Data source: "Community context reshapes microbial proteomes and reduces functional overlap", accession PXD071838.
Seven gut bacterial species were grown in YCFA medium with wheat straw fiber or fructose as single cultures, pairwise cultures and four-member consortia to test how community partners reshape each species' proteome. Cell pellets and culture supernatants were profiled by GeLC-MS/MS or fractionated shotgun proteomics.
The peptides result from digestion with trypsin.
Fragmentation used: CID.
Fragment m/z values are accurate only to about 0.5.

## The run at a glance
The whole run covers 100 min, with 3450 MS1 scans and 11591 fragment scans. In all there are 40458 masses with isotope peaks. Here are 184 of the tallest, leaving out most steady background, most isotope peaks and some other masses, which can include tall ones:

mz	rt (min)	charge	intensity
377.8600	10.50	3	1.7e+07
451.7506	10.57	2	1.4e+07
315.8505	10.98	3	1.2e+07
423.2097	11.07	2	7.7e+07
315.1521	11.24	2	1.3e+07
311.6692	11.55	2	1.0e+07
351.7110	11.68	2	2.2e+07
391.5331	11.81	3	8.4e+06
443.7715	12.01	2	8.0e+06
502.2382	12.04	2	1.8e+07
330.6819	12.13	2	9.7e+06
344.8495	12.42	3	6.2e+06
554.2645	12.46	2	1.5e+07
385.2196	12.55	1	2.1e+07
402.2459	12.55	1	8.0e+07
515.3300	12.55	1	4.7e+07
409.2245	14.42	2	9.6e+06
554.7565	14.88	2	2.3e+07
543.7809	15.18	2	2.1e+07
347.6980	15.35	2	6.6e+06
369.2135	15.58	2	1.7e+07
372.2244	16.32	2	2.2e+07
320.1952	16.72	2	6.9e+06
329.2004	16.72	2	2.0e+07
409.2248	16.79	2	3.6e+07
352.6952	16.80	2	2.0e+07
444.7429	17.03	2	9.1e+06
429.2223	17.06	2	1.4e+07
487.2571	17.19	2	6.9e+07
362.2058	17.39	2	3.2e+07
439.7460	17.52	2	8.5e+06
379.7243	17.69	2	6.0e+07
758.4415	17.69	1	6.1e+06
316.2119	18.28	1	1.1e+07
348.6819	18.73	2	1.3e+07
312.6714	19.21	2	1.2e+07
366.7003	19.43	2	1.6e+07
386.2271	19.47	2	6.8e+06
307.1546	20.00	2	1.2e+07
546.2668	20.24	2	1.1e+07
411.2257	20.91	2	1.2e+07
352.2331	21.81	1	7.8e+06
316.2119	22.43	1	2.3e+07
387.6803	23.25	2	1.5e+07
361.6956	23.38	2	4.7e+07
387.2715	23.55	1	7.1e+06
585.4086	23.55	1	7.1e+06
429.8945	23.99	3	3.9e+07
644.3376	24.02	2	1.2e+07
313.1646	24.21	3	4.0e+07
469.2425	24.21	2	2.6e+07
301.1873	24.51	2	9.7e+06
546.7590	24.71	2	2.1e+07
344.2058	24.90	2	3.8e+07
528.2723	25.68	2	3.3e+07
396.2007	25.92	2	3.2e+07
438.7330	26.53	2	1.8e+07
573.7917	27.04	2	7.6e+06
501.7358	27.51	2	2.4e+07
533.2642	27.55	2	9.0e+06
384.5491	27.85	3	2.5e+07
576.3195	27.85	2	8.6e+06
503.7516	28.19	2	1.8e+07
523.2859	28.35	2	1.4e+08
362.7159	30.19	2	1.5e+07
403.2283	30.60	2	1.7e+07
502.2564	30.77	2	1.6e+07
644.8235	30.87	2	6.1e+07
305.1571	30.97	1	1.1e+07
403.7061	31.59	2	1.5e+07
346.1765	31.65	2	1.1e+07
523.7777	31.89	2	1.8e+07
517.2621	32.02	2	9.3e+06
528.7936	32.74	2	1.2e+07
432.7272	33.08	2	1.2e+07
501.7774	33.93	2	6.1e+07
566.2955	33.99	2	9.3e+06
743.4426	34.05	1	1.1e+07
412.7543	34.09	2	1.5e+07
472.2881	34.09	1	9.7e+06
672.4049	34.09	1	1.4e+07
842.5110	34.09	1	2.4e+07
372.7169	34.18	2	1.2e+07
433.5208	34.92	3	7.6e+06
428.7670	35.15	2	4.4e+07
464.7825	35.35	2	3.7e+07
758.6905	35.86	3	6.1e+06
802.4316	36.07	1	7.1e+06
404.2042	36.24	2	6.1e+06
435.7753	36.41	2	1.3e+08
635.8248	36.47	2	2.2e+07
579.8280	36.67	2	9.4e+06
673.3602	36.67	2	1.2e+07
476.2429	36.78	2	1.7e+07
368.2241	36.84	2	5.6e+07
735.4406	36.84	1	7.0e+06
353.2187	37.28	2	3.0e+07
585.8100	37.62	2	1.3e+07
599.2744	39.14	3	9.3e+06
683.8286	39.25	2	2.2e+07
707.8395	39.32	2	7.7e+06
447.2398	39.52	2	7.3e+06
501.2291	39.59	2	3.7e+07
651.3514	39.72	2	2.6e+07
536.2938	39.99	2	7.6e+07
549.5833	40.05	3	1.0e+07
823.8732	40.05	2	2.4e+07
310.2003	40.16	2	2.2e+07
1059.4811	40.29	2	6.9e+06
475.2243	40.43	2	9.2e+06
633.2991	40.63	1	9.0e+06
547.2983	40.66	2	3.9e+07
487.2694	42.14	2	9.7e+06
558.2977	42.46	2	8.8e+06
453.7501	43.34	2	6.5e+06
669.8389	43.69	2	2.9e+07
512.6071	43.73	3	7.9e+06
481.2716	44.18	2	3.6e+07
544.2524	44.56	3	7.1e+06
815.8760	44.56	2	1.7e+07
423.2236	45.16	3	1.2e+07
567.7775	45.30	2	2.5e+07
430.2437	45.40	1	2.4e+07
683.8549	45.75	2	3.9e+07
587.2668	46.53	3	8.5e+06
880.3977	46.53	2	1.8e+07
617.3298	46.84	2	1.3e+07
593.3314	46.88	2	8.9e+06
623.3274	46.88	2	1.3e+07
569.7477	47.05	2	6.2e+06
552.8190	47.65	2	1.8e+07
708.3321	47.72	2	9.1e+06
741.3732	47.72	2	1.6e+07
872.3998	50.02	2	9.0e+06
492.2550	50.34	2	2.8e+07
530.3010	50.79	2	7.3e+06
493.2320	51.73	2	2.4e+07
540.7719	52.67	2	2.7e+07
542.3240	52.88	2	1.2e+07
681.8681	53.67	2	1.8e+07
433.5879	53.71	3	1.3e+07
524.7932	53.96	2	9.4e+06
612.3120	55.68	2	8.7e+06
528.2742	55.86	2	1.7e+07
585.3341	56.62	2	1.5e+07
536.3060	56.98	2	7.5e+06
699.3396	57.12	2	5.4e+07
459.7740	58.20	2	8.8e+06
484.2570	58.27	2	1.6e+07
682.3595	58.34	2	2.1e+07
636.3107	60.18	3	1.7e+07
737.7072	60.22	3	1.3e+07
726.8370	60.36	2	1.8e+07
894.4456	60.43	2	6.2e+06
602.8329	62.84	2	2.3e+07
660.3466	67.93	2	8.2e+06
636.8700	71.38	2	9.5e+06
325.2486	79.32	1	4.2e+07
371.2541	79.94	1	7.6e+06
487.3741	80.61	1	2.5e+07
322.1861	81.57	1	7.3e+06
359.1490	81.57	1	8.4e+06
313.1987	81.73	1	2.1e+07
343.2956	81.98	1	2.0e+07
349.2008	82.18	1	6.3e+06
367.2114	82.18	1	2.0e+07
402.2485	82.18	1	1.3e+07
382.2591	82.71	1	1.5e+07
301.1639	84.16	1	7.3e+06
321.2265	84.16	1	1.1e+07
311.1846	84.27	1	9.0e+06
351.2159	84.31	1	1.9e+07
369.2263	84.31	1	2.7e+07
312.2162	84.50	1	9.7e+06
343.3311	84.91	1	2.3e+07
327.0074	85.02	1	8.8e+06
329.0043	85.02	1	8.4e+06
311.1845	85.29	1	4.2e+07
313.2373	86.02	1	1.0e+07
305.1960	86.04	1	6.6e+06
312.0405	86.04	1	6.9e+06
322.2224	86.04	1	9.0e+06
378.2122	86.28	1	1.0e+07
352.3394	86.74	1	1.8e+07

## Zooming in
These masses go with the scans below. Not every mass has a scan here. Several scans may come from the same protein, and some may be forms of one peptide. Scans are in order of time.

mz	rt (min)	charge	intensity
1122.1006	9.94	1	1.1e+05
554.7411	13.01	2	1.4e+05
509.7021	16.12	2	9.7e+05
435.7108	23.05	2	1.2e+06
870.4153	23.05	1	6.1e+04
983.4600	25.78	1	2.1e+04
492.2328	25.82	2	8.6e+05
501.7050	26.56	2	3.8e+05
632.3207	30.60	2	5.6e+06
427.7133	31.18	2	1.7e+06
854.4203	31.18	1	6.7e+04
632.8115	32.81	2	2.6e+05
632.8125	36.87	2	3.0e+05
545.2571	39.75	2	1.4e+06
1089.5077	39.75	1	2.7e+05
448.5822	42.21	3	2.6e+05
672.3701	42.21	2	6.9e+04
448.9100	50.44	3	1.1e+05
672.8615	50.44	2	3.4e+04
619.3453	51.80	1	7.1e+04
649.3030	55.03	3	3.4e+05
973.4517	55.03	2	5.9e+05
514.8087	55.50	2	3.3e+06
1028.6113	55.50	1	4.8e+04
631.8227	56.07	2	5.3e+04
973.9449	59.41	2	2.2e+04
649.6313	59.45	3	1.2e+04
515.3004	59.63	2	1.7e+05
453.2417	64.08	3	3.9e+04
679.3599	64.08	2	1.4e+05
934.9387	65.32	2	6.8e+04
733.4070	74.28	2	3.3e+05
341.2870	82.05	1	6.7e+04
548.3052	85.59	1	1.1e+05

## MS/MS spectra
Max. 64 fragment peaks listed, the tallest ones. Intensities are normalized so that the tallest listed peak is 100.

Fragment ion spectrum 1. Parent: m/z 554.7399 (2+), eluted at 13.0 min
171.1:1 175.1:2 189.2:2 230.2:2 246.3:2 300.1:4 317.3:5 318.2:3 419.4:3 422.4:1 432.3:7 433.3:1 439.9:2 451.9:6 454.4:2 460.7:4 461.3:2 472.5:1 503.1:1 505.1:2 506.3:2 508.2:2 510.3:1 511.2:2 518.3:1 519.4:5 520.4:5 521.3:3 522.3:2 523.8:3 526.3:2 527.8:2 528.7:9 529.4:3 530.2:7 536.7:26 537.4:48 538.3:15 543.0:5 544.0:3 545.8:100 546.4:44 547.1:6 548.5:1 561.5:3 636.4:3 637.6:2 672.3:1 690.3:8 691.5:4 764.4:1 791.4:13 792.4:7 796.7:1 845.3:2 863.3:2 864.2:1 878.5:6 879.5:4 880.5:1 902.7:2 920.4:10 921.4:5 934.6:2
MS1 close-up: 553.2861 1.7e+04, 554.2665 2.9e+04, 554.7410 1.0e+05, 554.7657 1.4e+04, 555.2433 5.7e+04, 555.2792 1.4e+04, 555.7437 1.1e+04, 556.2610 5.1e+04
Peptide candidates:
* STQ[Deamidated]TEEDAAR (near certain)
Identified fragments: 175.1 = y1, 317.3 = y3, 432.3 = y4, 690.3 = y6, 791.4 = y7, 920.4 = y8, 511.2 = y9++, 318.2 = b3, 419.4 = b4, 792.4 = b7, 863.3 = b8, 530.2 = b5-H2O, 545.8 = prec-H2O++, 433.3 = y4 iso1, 691.5 = y6 iso1, 864.2 = b8 iso1, 921.4 = y8 iso1

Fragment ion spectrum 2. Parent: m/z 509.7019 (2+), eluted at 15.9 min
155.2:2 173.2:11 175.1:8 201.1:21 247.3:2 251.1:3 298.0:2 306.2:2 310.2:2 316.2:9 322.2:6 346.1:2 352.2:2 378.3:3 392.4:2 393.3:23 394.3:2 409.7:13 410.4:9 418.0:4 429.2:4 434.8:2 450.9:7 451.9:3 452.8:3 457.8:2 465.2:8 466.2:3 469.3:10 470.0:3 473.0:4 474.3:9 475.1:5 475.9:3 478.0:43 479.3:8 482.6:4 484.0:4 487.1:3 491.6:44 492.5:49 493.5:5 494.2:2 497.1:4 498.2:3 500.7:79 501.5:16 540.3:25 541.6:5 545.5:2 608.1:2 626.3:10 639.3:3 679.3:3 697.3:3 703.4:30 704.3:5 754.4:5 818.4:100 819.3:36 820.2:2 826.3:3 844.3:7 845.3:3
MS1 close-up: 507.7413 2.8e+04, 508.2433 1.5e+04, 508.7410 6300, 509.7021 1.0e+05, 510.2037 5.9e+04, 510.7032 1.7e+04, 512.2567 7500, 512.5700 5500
Peptide candidates:
* AEDYM[Oxidation]AM[Oxidation]R (near certain)
Identified fragments: 322.2 = y2, 393.3 = y3, 540.3 = y4, 703.4 = y5, 352.2 = y5++, 818.4 = y6, 409.7 = y6++, 474.3 = y7++, 201.1 = b2, 316.2 = b3, 479.3 = b4, 626.3 = b5, 697.3 = b6, 844.3 = b7, 679.3 = b6-H2O, 826.3 = b7-H2O, 173.2 = a2, 500.7 = prec-H2O++, 394.3 = y3 iso1, 704.3 = y5 iso1, 819.3 = y6 iso1, 845.3 = b7 iso1

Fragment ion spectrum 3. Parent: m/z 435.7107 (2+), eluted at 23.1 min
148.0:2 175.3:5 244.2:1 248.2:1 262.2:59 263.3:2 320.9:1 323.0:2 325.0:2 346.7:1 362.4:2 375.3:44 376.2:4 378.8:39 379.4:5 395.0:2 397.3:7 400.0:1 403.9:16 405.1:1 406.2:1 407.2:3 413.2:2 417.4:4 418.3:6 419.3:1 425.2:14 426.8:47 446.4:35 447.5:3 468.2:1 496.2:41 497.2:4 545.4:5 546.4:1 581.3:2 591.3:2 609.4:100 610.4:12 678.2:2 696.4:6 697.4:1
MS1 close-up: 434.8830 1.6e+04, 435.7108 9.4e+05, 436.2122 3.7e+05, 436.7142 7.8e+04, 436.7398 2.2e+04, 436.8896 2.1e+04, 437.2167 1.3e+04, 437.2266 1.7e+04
Peptide candidates:
* GGM[Oxidation]YAISR (near certain)
Identified fragments: 175.3 = y1, 262.2 = y2, 375.3 = y3, 446.4 = y4, 378.8 = y6++, 425.2 = b4, 496.2 = b5, 696.4 = b7, 407.2 = b4-H2O, 397.3 = a4, 609.4 = y5 or b6, 426.8 = prec-H2O++, 376.2 = y3 iso1, 447.5 = y4 iso1, 497.2 = b5 iso1, 697.4 = b7 iso1

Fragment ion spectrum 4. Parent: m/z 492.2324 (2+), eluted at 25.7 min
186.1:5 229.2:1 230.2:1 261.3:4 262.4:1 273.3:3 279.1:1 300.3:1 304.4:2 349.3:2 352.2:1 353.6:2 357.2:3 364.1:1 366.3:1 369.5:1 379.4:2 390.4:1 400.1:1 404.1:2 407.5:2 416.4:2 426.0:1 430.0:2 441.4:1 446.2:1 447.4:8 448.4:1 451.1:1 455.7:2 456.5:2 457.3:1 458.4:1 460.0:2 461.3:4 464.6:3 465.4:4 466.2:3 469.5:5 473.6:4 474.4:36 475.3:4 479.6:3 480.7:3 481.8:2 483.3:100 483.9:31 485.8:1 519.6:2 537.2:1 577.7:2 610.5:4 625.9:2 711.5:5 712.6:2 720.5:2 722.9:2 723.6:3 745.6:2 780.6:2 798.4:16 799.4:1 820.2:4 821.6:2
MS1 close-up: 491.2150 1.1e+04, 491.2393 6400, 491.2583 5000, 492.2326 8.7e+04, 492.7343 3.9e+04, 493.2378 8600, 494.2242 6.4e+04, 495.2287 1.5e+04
Peptide candidates:
* ANSTYWNK (near certain)
Identified fragments: 261.3 = y2, 447.4 = y3, 610.5 = y4, 711.5 = y5, 798.4 = y6, 186.1 = b2, 273.3 = b3, 723.6 = b6, 780.6 = y6-H2O, 357.2 = b4-NH3, 483.3 = prec-H2O++, 448.4 = y3 iso1, 712.6 = y5 iso1, 799.4 = y6 iso1

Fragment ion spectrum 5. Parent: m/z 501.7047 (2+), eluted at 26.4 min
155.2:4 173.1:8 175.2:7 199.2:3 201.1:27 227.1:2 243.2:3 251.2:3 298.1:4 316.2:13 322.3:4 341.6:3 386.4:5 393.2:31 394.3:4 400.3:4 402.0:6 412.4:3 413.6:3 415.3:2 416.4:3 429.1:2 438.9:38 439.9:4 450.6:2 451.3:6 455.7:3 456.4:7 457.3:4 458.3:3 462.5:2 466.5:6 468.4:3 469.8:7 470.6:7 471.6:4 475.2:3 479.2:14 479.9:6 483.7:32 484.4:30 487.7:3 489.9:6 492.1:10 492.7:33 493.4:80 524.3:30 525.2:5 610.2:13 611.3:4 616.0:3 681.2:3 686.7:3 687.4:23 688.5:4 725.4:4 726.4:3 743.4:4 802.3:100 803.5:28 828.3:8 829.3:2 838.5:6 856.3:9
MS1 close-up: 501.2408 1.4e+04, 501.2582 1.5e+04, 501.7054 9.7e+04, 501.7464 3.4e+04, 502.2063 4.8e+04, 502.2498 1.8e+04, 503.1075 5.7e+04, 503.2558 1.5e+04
Compared with scan 2, the neutral mass is about 15.99 Da lighter. Shared peaks include scan 2's b2, b3, b4, y2 and y3. Shifted by that mass: scan 2's b5 to 610.2, b6 to 681.2, b7 to 828.3, y4 to 524.3, y5 to 687.4.
Peptide candidates:
* AEDYMAM[Oxidation]R (near certain)
Identified fragments: 175.2 = y1, 322.3 = y2, 393.2 = y3, 524.3 = y4, 687.4 = y5, 802.3 = y6, 201.1 = b2, 316.2 = b3, 479.2 = b4, 610.2 = b5, 681.2 = b6, 828.3 = b7, 298.1 = b3-H2O, 173.1 = a2, 492.7 = prec-H2O++, 394.3 = y3 iso1, 525.2 = y4 iso1, 611.3 = b5 iso1, 688.5 = y5 iso1, 803.5 = y6 iso1, 829.3 = b7 iso1

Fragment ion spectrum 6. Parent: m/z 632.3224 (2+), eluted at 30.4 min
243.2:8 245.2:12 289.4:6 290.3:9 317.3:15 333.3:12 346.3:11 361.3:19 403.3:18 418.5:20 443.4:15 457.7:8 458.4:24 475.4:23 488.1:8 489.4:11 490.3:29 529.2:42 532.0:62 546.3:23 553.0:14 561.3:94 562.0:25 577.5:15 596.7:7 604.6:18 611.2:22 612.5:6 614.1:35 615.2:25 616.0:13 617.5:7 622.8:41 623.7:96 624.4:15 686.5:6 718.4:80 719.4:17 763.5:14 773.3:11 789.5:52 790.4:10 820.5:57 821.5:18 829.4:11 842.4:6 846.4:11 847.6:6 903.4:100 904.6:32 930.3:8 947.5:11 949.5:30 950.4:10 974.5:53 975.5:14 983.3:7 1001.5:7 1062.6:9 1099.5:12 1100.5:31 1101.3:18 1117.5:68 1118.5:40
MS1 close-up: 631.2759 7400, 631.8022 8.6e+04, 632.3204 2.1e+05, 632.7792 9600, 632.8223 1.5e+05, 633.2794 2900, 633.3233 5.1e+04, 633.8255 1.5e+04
Peptide candidates:
* AAFANANDATAVK (near certain)
Identified fragments: 317.3 = y3, 489.4 = y5, 718.4 = y7, 789.5 = y8, 903.4 = y9, 974.5 = y10, 488.1 = y10++, 561.3 = y11++, 596.7 = y12++, 290.3 = b3, 361.3 = b4, 475.4 = b5, 546.3 = b6, 846.4 = b9, 947.5 = b10, 1117.5 = b12, 829.4 = b9-NH3, 1001.5 = b11-NH3, 1099.5 = b12-H2O, 333.3 = a4, 623.7 = prec-H2O++, 719.4 = y7 iso1, 790.4 = y8 iso1, 847.6 = b9 iso1, 904.6 = y9 iso1, 975.5 = y10 iso1, 1118.5 = b12 iso1

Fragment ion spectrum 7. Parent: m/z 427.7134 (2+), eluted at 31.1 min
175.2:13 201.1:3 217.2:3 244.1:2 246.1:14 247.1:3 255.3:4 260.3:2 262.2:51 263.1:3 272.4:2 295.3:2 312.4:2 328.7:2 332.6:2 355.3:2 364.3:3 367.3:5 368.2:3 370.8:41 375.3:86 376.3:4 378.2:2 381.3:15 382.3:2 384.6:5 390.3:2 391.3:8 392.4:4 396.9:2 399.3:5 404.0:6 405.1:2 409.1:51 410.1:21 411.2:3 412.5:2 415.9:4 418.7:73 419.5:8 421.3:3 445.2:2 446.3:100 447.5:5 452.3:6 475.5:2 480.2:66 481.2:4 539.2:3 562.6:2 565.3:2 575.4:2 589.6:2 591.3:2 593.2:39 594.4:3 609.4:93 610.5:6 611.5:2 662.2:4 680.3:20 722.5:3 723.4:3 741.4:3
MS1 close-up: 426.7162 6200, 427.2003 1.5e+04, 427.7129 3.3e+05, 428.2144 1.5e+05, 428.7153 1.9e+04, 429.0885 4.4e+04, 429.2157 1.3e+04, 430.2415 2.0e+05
Against scan 3, the neutral mass is about 15.99 Da lighter. The peaks in common include scan 3's y1, y2, y3 and y4. Moved by the same mass, divided by the ion's charge: that scan's b4 to 409.1, b5 to 480.2, b7 to 680.3, y6++ to 370.8.
Peptide candidates:
* GGMYAISR (near certain)
Identified fragments: 175.2 = y1, 262.2 = y2, 375.3 = y3, 446.3 = y4, 609.4 = y5, 370.8 = y6++, 399.3 = y7++, 246.1 = b3, 409.1 = b4, 480.2 = b5, 593.2 = b6, 680.3 = b7, 244.1 = y2-H2O, 591.3 = y5-H2O, 722.5 = y6-H2O, 723.4 = y6-NH3, 391.3 = b4-H2O, 381.3 = a4, 565.3 = a6, 418.7 = prec-H2O++, 376.3 = y3 iso1, 447.5 = y4 iso1, 481.2 = b5 iso1, 594.4 = b6 iso1, 610.5 = y5 iso1

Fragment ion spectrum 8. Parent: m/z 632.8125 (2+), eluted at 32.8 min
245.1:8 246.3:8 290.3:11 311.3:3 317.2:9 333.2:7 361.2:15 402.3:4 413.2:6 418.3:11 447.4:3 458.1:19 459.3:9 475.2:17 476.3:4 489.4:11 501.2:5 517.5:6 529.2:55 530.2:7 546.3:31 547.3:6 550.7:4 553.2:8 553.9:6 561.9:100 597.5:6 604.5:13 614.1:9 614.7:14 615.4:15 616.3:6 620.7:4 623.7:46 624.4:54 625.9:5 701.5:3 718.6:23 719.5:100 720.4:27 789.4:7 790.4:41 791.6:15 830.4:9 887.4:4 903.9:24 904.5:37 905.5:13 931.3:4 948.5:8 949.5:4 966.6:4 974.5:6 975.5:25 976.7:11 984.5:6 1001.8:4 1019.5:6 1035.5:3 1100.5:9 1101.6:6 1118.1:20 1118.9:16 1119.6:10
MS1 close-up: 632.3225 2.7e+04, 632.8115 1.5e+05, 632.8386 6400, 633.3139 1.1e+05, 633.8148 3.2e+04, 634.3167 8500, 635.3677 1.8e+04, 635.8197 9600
Compared with scan 6, the neutral mass is about 0.98 Da heavier. Shared peaks include scan 6's b3, b4, b5, b6, y3 and y5.
Peptide candidates:
* AAFANAN[Deamidated]DATAVK (likely)
* AAFAN[Deamidated]ANDATAVK (long shot)
The peaks do not settle the modification site.
Identified fragments (best match): 246.3 = y2, 317.2 = y3, 418.3 = y4, 489.4 = y5, 604.5 = y6, 719.5 = y7, 790.4 = y8, 904.5 = y9, 975.5 = y10, 561.9 = y11++, 597.5 = y12++, 290.3 = b3, 361.2 = b4, 475.2 = b5, 546.3 = b6, 948.5 = b10, 1019.5 = b11, 701.5 = y7-H2O, 887.4 = y9-NH3, 458.1 = b5-NH3, 830.4 = b9-NH3, 1100.5 = b12-H2O, 333.2 = a4, 447.4 = a5, 623.7 = prec-H2O++, 476.3 = b5 iso1, 547.3 = b6 iso1, 720.4 = y7 iso1, 791.6 = y8 iso1, 905.5 = y9 iso1, 949.5 = b10 iso1, 976.7 = y10 iso1

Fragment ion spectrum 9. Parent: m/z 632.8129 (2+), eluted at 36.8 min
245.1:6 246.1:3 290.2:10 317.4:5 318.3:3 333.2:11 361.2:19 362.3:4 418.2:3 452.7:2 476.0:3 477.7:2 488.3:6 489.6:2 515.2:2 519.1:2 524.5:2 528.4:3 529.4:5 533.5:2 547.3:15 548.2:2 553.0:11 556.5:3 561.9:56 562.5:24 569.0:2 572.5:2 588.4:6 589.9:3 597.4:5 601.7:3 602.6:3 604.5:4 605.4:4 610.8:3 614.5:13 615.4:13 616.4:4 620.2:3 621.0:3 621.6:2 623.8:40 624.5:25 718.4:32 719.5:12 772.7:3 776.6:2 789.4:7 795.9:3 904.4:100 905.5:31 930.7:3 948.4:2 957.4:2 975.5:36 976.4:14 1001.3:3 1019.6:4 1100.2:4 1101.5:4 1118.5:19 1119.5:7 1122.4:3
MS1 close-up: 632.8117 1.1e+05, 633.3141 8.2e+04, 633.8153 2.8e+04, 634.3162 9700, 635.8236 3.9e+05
Relative to scan 6, this peptide measures about 0.98 Da heavier. Shared peaks include scan 6's b3, b4, y3, y7, y8 and y10++.
Peptide candidates:
* AAFAN[Deamidated]ANDATAVK (near certain)
Identified fragments: 317.4 = y3, 418.2 = y4, 604.5 = y6, 718.4 = y7, 789.4 = y8, 904.4 = y9, 452.7 = y9++, 975.5 = y10, 488.3 = y10++, 561.9 = y11++, 597.4 = y12++, 290.2 = b3, 361.2 = b4, 547.3 = b6, 948.4 = b10, 1019.6 = b11, 1118.5 = b12, 957.4 = y10-H2O, 553.0 = y11-H2O++, 1101.5 = b12-NH3, 333.2 = a4, 623.8 = prec-H2O++, 362.3 = b4 iso1, 548.2 = b6 iso1, 719.5 = y7 iso1, 905.5 = y9 iso1, 976.4 = y10 iso1, 1119.5 = b12 iso1

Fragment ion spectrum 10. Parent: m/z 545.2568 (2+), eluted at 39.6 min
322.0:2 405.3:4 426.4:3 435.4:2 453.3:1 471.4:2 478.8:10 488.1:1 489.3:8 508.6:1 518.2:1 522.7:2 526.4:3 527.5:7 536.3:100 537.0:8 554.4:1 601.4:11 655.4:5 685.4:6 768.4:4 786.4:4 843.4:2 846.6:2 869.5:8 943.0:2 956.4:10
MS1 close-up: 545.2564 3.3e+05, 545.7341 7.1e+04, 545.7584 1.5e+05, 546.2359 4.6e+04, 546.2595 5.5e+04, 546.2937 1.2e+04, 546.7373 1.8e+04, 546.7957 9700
Peptide candidates:
* GYTLTDEYK (very likely)
Identified fragments: 655.4 = y5, 768.4 = y6, 869.5 = y7, 426.4 = y7-H2O++

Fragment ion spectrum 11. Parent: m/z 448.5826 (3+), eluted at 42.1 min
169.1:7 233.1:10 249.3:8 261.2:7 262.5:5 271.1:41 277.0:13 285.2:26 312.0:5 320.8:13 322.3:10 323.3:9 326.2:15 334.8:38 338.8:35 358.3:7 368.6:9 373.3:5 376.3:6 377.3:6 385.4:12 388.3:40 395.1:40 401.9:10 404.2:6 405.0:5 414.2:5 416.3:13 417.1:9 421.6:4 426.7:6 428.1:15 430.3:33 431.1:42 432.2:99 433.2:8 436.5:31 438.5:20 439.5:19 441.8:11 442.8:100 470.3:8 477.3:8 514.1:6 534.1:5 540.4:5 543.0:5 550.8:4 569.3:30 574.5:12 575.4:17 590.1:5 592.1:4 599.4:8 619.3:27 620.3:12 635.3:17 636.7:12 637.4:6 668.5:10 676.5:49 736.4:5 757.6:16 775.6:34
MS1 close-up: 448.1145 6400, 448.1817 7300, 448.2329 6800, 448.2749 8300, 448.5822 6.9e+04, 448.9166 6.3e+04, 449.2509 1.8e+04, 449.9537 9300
Peptide candidates:
* FHNAVVTSDLIK (near certain)
Identified fragments: 373.3 = y3, 575.4 = y5, 676.5 = y6, 338.8 = y6++, 775.6 = y7, 388.3 = y7++, 285.2 = b2, 569.3 = b5, 668.5 = b6, 334.8 = b6++, 385.4 = b7++, 543.0 = b10++, 376.3 = b7-H2O++, 477.3 = b9-H2O++, 470.3 = b4 or y4-H2O, 442.8 = prec-H2O+++

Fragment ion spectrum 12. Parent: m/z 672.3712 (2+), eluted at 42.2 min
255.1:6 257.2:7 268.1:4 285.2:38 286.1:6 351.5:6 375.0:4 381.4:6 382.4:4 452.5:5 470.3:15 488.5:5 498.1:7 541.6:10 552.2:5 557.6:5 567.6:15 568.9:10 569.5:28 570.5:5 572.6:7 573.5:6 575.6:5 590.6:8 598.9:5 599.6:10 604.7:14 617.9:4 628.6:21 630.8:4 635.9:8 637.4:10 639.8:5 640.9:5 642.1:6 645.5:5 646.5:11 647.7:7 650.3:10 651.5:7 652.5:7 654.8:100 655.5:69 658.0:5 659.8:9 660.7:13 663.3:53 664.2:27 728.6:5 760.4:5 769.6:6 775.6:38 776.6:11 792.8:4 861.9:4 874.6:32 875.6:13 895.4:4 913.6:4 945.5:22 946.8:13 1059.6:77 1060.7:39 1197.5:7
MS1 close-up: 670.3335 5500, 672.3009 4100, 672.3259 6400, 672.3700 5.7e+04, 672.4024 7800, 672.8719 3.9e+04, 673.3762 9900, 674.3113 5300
Same neutral mass as scan 11, at another charge and at about the same time. The peaks in common include that scan's b2, b5, y5 and y7.
Peptide candidates:
* FHNAVVTSDLIK (near certain)
Identified fragments: 488.5 = y4, 575.6 = y5, 775.6 = y7, 874.6 = y8, 945.5 = y9, 1059.6 = y10, 598.9 = y11++, 285.2 = b2, 470.3 = b4, 569.5 = b5, 769.6 = b7, 1197.5 = b11, 381.4 = b3-H2O, 552.2 = b5-NH3, 650.3 = b6-H2O, 257.2 = a2, 663.3 = prec-H2O++, 570.5 = b5 iso1, 776.6 = y7 iso1, 875.6 = y8 iso1, 1060.7 = y10 iso1

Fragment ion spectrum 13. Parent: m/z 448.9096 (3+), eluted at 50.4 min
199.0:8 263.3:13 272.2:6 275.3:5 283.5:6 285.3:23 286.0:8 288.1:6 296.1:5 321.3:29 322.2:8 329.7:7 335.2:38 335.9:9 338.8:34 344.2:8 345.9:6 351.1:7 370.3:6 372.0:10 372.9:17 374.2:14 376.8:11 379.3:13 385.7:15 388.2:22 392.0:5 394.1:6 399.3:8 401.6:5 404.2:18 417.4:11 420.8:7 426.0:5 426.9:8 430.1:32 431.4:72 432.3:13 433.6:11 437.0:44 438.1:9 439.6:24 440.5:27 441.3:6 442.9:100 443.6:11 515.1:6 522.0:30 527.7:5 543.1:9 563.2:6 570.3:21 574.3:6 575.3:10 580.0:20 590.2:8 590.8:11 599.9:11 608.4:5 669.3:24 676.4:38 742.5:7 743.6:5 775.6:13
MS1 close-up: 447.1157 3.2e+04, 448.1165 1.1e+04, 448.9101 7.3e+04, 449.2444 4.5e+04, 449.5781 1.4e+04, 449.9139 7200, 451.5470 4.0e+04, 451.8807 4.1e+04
Compared with scan 12, the neutral mass is about 0.98 Da heavier. Recurring here: that scan's b2, y5 and y7.
Peptide candidates:
* FHN[Deamidated]AVVTSDLIK (very likely)
Identified fragments: 575.3 = y5, 676.4 = y6, 338.8 = y6++, 775.6 = y7, 388.2 = y7++, 285.3 = b2, 570.3 = b5, 669.3 = b6, 335.2 = b6++, 385.7 = b7++, 442.9 = prec-H2O+++

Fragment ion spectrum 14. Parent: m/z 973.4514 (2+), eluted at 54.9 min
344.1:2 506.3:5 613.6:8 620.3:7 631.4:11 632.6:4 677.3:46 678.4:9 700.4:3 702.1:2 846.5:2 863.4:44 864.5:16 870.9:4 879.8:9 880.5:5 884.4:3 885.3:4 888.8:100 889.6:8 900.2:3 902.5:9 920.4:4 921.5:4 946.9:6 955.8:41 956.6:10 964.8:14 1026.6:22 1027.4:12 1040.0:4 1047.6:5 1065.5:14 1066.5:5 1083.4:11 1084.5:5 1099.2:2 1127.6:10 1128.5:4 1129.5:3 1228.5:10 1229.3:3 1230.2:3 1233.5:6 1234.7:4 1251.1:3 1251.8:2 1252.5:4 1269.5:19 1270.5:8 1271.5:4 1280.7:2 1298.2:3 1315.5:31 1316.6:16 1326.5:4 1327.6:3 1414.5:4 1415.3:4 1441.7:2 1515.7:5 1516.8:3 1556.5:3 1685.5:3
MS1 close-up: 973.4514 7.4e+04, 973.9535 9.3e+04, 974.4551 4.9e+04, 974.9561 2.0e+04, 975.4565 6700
Peptide candidates:
* VAPYTVSTTYWGNDESR (near certain)
Identified fragments: 506.3 = y4, 620.3 = y5, 677.3 = y6, 863.4 = y7, 1026.6 = y8, 1127.6 = y9, 1228.5 = y10, 1315.5 = y11, 1515.7 = y13, 888.8 = y15++, 631.4 = b6, 920.4 = b9, 1083.4 = b10, 1269.5 = b11, 1326.5 = b12, 846.5 = y7-NH3, 613.6 = b6-H2O, 700.4 = b7-H2O, 902.5 = b9-H2O, 1065.5 = b10-H2O, 1251.8 = b11-H2O, 964.8 = prec-H2O++, 632.6 = b6 iso1, 678.4 = y6 iso1, 864.5 = y7 iso1, 1027.4 = y8 iso1, 1066.5 = b10-H2O iso1, 1084.5 = b10 iso1, 1128.5 = y9 iso1, 1229.3 = y10 iso1, 1270.5 = b11 iso1, 1316.6 = y11 iso1, 1327.6 = b12 iso1, 1516.8 = y13 iso1

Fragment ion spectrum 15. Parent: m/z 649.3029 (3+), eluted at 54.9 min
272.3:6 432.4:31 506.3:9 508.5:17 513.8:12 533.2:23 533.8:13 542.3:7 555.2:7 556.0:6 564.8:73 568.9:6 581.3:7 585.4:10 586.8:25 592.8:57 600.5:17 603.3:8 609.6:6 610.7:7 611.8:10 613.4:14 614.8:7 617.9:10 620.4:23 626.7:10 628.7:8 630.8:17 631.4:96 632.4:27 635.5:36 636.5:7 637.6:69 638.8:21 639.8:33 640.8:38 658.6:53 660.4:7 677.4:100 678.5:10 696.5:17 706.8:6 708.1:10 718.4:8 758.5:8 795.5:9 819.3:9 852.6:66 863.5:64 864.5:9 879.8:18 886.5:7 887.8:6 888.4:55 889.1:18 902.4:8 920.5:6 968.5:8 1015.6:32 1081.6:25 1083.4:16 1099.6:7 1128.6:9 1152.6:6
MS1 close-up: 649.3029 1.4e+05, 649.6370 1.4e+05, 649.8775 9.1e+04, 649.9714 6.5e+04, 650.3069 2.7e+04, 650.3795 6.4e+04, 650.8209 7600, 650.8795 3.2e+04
The same neutral mass as scan 14, at another charge and at about the same time. The peaks in common include scan 14's b6, b9, b10, y4, y5, y6, y7 and y15++.
Peptide candidates:
* VAPYTVSTTYWGNDESR (near certain)
Identified fragments: 506.3 = y4, 620.4 = y5, 677.4 = y6, 863.5 = y7, 432.4 = y7++, 513.8 = y8++, 614.8 = y10++, 658.6 = y11++, 708.1 = y12++, 758.5 = y13++, 888.4 = y15++, 631.4 = b6, 718.4 = b7, 819.3 = b8, 920.5 = b9, 1083.4 = b10, 542.3 = b10++, 635.5 = b11++, 886.5 = b16++, 660.4 = y6-NH3, 613.4 = b6-H2O, 603.3 = y5-NH3 or a6, 632.4 = b6 iso1, 678.5 = y6 iso1, 864.5 = y7 iso1

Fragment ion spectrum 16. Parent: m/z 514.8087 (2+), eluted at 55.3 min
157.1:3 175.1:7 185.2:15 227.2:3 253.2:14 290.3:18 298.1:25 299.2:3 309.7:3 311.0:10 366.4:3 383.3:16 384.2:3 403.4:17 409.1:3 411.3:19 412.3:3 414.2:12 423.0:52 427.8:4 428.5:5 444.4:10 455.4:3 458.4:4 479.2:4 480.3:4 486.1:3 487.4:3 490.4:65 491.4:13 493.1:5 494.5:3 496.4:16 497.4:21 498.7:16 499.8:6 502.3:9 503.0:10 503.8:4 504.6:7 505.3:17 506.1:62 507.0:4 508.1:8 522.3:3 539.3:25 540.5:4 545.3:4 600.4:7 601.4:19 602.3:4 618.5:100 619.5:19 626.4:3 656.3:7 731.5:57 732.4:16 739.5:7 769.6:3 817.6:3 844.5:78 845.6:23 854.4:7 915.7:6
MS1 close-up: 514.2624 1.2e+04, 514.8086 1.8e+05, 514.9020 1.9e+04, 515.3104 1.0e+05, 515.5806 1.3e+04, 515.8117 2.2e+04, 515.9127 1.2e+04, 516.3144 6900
Peptide candidates:
* LALLQSIDR (near certain)
Identified fragments: 175.1 = y1, 290.3 = y2, 403.4 = y3, 490.4 = y4, 618.5 = y5, 309.7 = y5++, 731.5 = y6, 366.4 = y6++, 844.5 = y7, 423.0 = y7++, 915.7 = y8, 458.4 = y8++, 185.2 = b2, 298.1 = b3, 411.3 = b4, 539.3 = b5, 626.4 = b6, 739.5 = b7, 854.4 = b8, 600.4 = y5-H2O, 601.4 = y5-NH3, 522.3 = b5-NH3, 506.1 = prec-H2O++, 412.3 = b4 iso1, 491.4 = y4 iso1, 540.5 = b5 iso1, 602.3 = y5-NH3 iso1, 619.5 = y5 iso1, 732.4 = y6 iso1, 845.6 = y7 iso1

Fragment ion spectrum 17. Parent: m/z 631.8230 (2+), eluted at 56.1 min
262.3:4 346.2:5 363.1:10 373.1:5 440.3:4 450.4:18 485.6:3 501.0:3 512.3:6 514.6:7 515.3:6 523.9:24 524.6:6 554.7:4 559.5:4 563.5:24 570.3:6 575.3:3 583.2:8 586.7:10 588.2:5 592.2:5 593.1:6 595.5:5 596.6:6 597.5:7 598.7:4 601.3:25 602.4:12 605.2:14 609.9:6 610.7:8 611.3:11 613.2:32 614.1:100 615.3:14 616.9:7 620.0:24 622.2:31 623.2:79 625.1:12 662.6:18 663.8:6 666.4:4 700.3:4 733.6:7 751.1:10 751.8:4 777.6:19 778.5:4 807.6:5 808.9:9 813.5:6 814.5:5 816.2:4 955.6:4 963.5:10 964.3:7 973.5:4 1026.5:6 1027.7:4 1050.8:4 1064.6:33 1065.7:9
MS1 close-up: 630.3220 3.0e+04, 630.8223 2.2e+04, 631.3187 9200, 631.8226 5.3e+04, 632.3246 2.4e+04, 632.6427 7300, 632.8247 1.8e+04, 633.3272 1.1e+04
Peptide candidates:
* PTTWDVLSTSR (near certain)
Identified fragments: 262.3 = y2, 363.1 = y3, 450.4 = y4, 563.5 = y5, 662.6 = y6, 777.6 = y7, 963.5 = y8, 1064.6 = y9, 601.3 = b5, 813.5 = b7, 523.9 = y9-H2O++, 623.2 = prec-H2O++, 602.4 = b5 iso1, 663.8 = y6 iso1, 778.5 = y7 iso1, 1065.7 = y9 iso1

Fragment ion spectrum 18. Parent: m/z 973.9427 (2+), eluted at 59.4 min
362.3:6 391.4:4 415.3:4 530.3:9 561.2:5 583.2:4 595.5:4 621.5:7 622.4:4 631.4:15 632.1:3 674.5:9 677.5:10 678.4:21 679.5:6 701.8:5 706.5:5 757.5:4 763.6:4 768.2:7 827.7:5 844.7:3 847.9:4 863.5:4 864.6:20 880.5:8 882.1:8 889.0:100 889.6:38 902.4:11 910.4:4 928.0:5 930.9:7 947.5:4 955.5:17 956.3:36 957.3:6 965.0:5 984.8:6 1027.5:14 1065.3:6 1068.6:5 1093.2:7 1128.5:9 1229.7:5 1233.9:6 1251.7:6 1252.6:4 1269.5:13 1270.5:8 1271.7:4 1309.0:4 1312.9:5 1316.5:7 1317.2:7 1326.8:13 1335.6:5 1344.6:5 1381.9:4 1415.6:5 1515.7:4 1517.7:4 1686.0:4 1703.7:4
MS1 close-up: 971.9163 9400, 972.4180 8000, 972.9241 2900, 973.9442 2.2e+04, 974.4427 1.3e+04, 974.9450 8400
Against scan 14, the neutral mass is about 0.98 Da heavier. The peaks in common include scan 14's b6, b11, b12 and y15++.
Peptide candidates:
* VAPYTVSTTYWGN[Deamidated]DESR (very likely)
Identified fragments: 391.4 = y3, 621.5 = y5, 678.4 = y6, 864.6 = y7, 1027.5 = y8, 1128.5 = y9, 1229.7 = y10, 1316.5 = y11, 1415.6 = y12, 889.0 = y15++, 631.4 = b6, 1269.5 = b11, 1326.8 = b12, 1686.0 = b15, 902.4 = b9-H2O, 1251.7 = b11-H2O, 965.0 = prec-H2O++, 679.5 = y6 iso1, 1252.6 = b11-H2O iso1, 1270.5 = b11 iso1

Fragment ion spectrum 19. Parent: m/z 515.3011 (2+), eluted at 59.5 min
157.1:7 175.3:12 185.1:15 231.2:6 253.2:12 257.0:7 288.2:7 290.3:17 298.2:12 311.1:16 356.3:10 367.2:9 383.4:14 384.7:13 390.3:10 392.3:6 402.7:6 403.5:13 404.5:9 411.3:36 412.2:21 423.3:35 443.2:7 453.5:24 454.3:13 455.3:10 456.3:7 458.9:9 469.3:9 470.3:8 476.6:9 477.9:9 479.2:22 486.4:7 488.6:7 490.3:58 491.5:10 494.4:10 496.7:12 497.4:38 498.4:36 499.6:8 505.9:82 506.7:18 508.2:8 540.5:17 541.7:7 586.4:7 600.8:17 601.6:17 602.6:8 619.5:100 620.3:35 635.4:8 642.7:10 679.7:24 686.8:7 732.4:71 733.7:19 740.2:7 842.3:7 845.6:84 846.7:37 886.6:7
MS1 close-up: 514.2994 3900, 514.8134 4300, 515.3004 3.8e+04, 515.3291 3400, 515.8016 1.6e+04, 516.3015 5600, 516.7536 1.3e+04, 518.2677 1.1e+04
Compared with scan 16, the neutral mass is about 0.98 Da heavier. Recurring here: scan 16's b2, b3, b4, y1, y2, y3, y4 and y7++.
Peptide candidates:
* LALLQ[Deamidated]SIDR (near certain)
Identified fragments: 175.3 = y1, 290.3 = y2, 403.5 = y3, 490.3 = y4, 619.5 = y5, 732.4 = y6, 845.6 = y7, 423.3 = y7++, 458.9 = y8++, 185.1 = b2, 298.2 = b3, 411.3 = b4, 540.5 = b5, 505.9 = prec-H2O++, 491.5 = y4 iso1, 541.7 = b5 iso1, 620.3 = y5 iso1, 846.7 = y7 iso1

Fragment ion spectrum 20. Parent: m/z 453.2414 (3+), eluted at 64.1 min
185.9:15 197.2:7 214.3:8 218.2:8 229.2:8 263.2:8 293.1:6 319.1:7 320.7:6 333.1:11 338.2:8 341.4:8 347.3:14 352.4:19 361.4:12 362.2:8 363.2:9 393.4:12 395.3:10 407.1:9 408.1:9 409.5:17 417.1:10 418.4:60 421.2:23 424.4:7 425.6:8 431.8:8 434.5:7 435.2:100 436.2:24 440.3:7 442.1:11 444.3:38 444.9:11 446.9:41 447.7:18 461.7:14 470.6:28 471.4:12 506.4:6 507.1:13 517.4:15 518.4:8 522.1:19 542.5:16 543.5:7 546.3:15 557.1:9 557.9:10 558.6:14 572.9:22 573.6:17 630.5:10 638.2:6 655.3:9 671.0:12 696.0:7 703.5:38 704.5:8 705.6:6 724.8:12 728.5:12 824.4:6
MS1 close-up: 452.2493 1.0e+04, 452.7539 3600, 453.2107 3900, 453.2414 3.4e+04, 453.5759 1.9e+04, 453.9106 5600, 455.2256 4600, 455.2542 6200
Peptide candidates:
* NVAWALDAVAEAK (near certain)
Identified fragments: 218.2 = y2, 347.3 = y3, 418.4 = y4, 517.4 = y5, 703.5 = y7, 352.4 = y7++, 444.3 = y9++, 572.9 = y11++, 214.3 = b2, 542.5 = b5, 506.4 = b10++, 197.2 = b2-NH3, 543.5 = b5 iso1, 704.5 = y7 iso1

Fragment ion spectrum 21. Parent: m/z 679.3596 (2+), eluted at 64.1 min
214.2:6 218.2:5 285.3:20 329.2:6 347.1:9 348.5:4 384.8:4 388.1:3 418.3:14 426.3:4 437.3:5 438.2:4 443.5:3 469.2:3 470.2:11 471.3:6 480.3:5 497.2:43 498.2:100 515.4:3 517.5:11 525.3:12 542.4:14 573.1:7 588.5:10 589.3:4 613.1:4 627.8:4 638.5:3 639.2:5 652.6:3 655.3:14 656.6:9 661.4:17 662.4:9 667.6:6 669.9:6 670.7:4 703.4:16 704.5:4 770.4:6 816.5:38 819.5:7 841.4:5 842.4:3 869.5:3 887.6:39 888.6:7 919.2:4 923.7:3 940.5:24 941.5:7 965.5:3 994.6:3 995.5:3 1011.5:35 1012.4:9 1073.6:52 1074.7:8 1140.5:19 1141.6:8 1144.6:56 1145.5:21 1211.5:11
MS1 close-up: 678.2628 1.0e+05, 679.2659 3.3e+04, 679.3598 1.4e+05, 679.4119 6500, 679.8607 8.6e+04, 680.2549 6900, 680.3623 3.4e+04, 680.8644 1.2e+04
Same neutral mass as scan 20, at another charge and at about the same time. Recurring here: that scan's b2, b5, y2, y3, y4, y5, y7 and y11++.
Peptide candidates:
* NVAWALDAVAEAK (near certain)
Identified fragments: 218.2 = y2, 347.1 = y3, 418.3 = y4, 517.5 = y5, 588.5 = y6, 703.4 = y7, 816.5 = y8, 887.6 = y9, 1073.6 = y10, 1144.6 = y11, 573.1 = y11++, 214.2 = b2, 285.3 = b3, 542.4 = b5, 655.3 = b6, 770.4 = b7, 841.4 = b8, 940.5 = b9, 1011.5 = b10, 1140.5 = b11, 1211.5 = b12, 329.2 = y3-H2O, 869.5 = y9-H2O, 525.3 = b5-NH3, 638.5 = b6-NH3, 994.6 = b10-NH3, 589.3 = y6 iso1, 704.5 = y7 iso1, 842.4 = b8 iso1, 888.6 = y9 iso1, 941.5 = b9 iso1, 1012.4 = b10 iso1, 1074.7 = y10 iso1, 1141.6 = b11 iso1, 1145.5 = y11 iso1

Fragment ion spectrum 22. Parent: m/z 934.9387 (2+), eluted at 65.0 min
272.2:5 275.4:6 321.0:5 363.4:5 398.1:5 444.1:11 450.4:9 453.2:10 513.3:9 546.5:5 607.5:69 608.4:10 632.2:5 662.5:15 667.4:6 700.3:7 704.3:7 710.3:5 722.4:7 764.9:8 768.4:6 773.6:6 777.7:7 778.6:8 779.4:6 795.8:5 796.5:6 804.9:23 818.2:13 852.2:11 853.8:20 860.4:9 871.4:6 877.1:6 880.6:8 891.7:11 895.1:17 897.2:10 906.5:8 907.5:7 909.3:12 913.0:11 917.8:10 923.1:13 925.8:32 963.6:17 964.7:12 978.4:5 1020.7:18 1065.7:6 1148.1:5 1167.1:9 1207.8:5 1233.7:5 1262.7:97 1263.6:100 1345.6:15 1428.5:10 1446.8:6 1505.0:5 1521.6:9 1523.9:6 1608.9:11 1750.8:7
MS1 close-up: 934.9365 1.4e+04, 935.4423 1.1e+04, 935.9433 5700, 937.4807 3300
Relative to scan 17, the neutral mass is about 606.23 Da heavier. Shared peaks include scan 17's y3, y4, y6, y7 and y8. Shifted by that mass: scan 17's b5 to 1207.8 (b11 here).
Peptide candidates:
* YPSSGDPTTWDVLSTSR (near certain)
Identified fragments: 363.4 = y3, 450.4 = y4, 662.5 = y6, 777.7 = y7, 963.6 = y8, 1262.7 = y11, 632.2 = y11++, 1521.6 = y14, 1608.9 = y15, 804.9 = y15++, 853.8 = y16++, 607.5 = b6, 704.3 = b7, 906.5 = b9, 1207.8 = b11, 546.5 = y5-NH3, 1505.0 = y14-NH3, 925.8 = prec-H2O++, 608.4 = b6 iso1, 964.7 = y8 iso1

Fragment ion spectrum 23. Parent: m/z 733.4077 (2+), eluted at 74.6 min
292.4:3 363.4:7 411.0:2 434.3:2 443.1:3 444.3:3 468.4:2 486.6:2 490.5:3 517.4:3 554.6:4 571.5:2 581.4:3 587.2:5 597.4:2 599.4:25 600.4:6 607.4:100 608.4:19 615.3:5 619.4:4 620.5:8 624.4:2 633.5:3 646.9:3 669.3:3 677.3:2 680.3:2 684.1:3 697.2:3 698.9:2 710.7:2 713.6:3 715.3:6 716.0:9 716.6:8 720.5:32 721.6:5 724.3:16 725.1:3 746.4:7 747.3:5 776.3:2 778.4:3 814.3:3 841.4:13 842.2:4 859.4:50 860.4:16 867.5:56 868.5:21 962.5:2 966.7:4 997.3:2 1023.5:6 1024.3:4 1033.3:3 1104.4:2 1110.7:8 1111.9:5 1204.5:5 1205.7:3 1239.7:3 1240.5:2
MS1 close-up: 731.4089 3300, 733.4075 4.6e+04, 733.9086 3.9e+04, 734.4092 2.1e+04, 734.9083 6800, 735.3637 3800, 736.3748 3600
Peptide candidates:
* LLESGVFIPFTSR (near certain)
Identified fragments: 363.4 = y3, 607.4 = y5, 720.5 = y6, 867.5 = y7, 966.7 = y8, 1023.5 = y9, 1110.7 = y10, 1239.7 = y11, 620.5 = y11++, 599.4 = b6, 746.4 = b7, 859.4 = b8, 581.4 = b6-H2O, 841.4 = b8-H2O, 724.3 = prec-H2O++, 600.4 = b6 iso1, 608.4 = y5 iso1, 721.6 = y6 iso1, 860.4 = b8 iso1, 868.5 = y7 iso1, 1111.9 = y10 iso1

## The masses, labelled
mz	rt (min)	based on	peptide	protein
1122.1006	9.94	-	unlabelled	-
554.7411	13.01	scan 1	STQ[Deamidated]TEEDAAR	Oligopeptide transport system substrate-binding protein (A0A1M5QH46)
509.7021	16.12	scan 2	AEDYM[Oxidation]AM[Oxidation]R	Oligopeptide transport system substrate-binding protein (A0A1M5QH46)
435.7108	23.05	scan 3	GGM[Oxidation]YAISR	Oligopeptide transport system substrate-binding protein (A0A1M5QH46)
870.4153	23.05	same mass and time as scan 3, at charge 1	GGM[Oxidation]YAISR	Oligopeptide transport system substrate-binding protein (A0A1M5QH46)
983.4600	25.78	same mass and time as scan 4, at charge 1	ANSTYWNK	Oligopeptide transport system substrate-binding protein (A0A1M5QH46)
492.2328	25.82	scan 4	ANSTYWNK	Oligopeptide transport system substrate-binding protein (A0A1M5QH46)
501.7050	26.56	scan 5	AEDYMAM[Oxidation]R	Oligopeptide transport system substrate-binding protein (A0A1M5QH46)
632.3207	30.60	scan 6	AAFANANDATAVK	Oligopeptide transport system substrate-binding protein (A0A1M5QH46)
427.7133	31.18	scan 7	GGMYAISR	Oligopeptide transport system substrate-binding protein (A0A1M5QH46)
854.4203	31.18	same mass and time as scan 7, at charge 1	GGMYAISR	Oligopeptide transport system substrate-binding protein (A0A1M5QH46)
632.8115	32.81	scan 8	AAFANAN[Deamidated]DATAVK (site uncertain)	Oligopeptide transport system substrate-binding protein (A0A1M5QH46)
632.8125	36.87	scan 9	AAFAN[Deamidated]ANDATAVK	Oligopeptide transport system substrate-binding protein (A0A1M5QH46)
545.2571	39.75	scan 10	GYTLTDEYK	Oligopeptide transport system substrate-binding protein (A0A1M5QH46)
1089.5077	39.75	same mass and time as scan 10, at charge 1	GYTLTDEYK	Oligopeptide transport system substrate-binding protein (A0A1M5QH46)
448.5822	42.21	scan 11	FHNAVVTSDLIK	Oligopeptide transport system substrate-binding protein (A0A1M5QH46)
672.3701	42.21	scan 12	FHNAVVTSDLIK	Oligopeptide transport system substrate-binding protein (A0A1M5QH46)
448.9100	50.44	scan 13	FHN[Deamidated]AVVTSDLIK	Oligopeptide transport system substrate-binding protein (A0A1M5QH46)
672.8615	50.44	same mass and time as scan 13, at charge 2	FHN[Deamidated]AVVTSDLIK	Oligopeptide transport system substrate-binding protein (A0A1M5QH46)
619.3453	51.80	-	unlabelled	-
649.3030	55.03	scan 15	VAPYTVSTTYWGNDESR	Oligopeptide transport system substrate-binding protein (A0A1M5QH46)
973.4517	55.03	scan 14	VAPYTVSTTYWGNDESR	Oligopeptide transport system substrate-binding protein (A0A1M5QH46)
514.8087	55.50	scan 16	LALLQSIDR	Oligopeptide transport system substrate-binding protein (A0A1M5QH46)
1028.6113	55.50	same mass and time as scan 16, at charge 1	LALLQSIDR	Oligopeptide transport system substrate-binding protein (A0A1M5QH46)
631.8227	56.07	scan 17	PTTWDVLSTSR	Oligopeptide transport system substrate-binding protein (A0A1M5QH46)
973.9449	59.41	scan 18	VAPYTVSTTYWGN[Deamidated]DESR	Oligopeptide transport system substrate-binding protein (A0A1M5QH46)
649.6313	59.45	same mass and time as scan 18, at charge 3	VAPYTVSTTYWGN[Deamidated]DESR	Oligopeptide transport system substrate-binding protein (A0A1M5QH46)
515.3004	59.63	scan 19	LALLQ[Deamidated]SIDR	Oligopeptide transport system substrate-binding protein (A0A1M5QH46)
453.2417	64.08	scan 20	NVAWALDAVAEAK	Oligopeptide transport system substrate-binding protein (A0A1M5QH46)
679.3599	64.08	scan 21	NVAWALDAVAEAK	Oligopeptide transport system substrate-binding protein (A0A1M5QH46)
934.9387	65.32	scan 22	YPSSGDPTTWDVLSTSR	Oligopeptide transport system substrate-binding protein (A0A1M5QH46)
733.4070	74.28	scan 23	LLESGVFIPFTSR	Oligopeptide transport system substrate-binding protein (A0A1M5QH46)
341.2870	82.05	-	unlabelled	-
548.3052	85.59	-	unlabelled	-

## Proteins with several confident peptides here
- Scans 1, 2, 3, 4, 5, 6, 7, 8, 9, 10, 11, 12, 13, 14, 15, 16, 17, 18, 19, 20, 21, 22 and 23: 13 peptides of Oligopeptide transport system substrate-binding protein (SAMN02745229_00303, A0A1M5QH46, Butyrivibrio fibrisolvens). These scans cover residues 100-170, 194-219, 410-417, 489-511 and 523-531 of its 743 residues.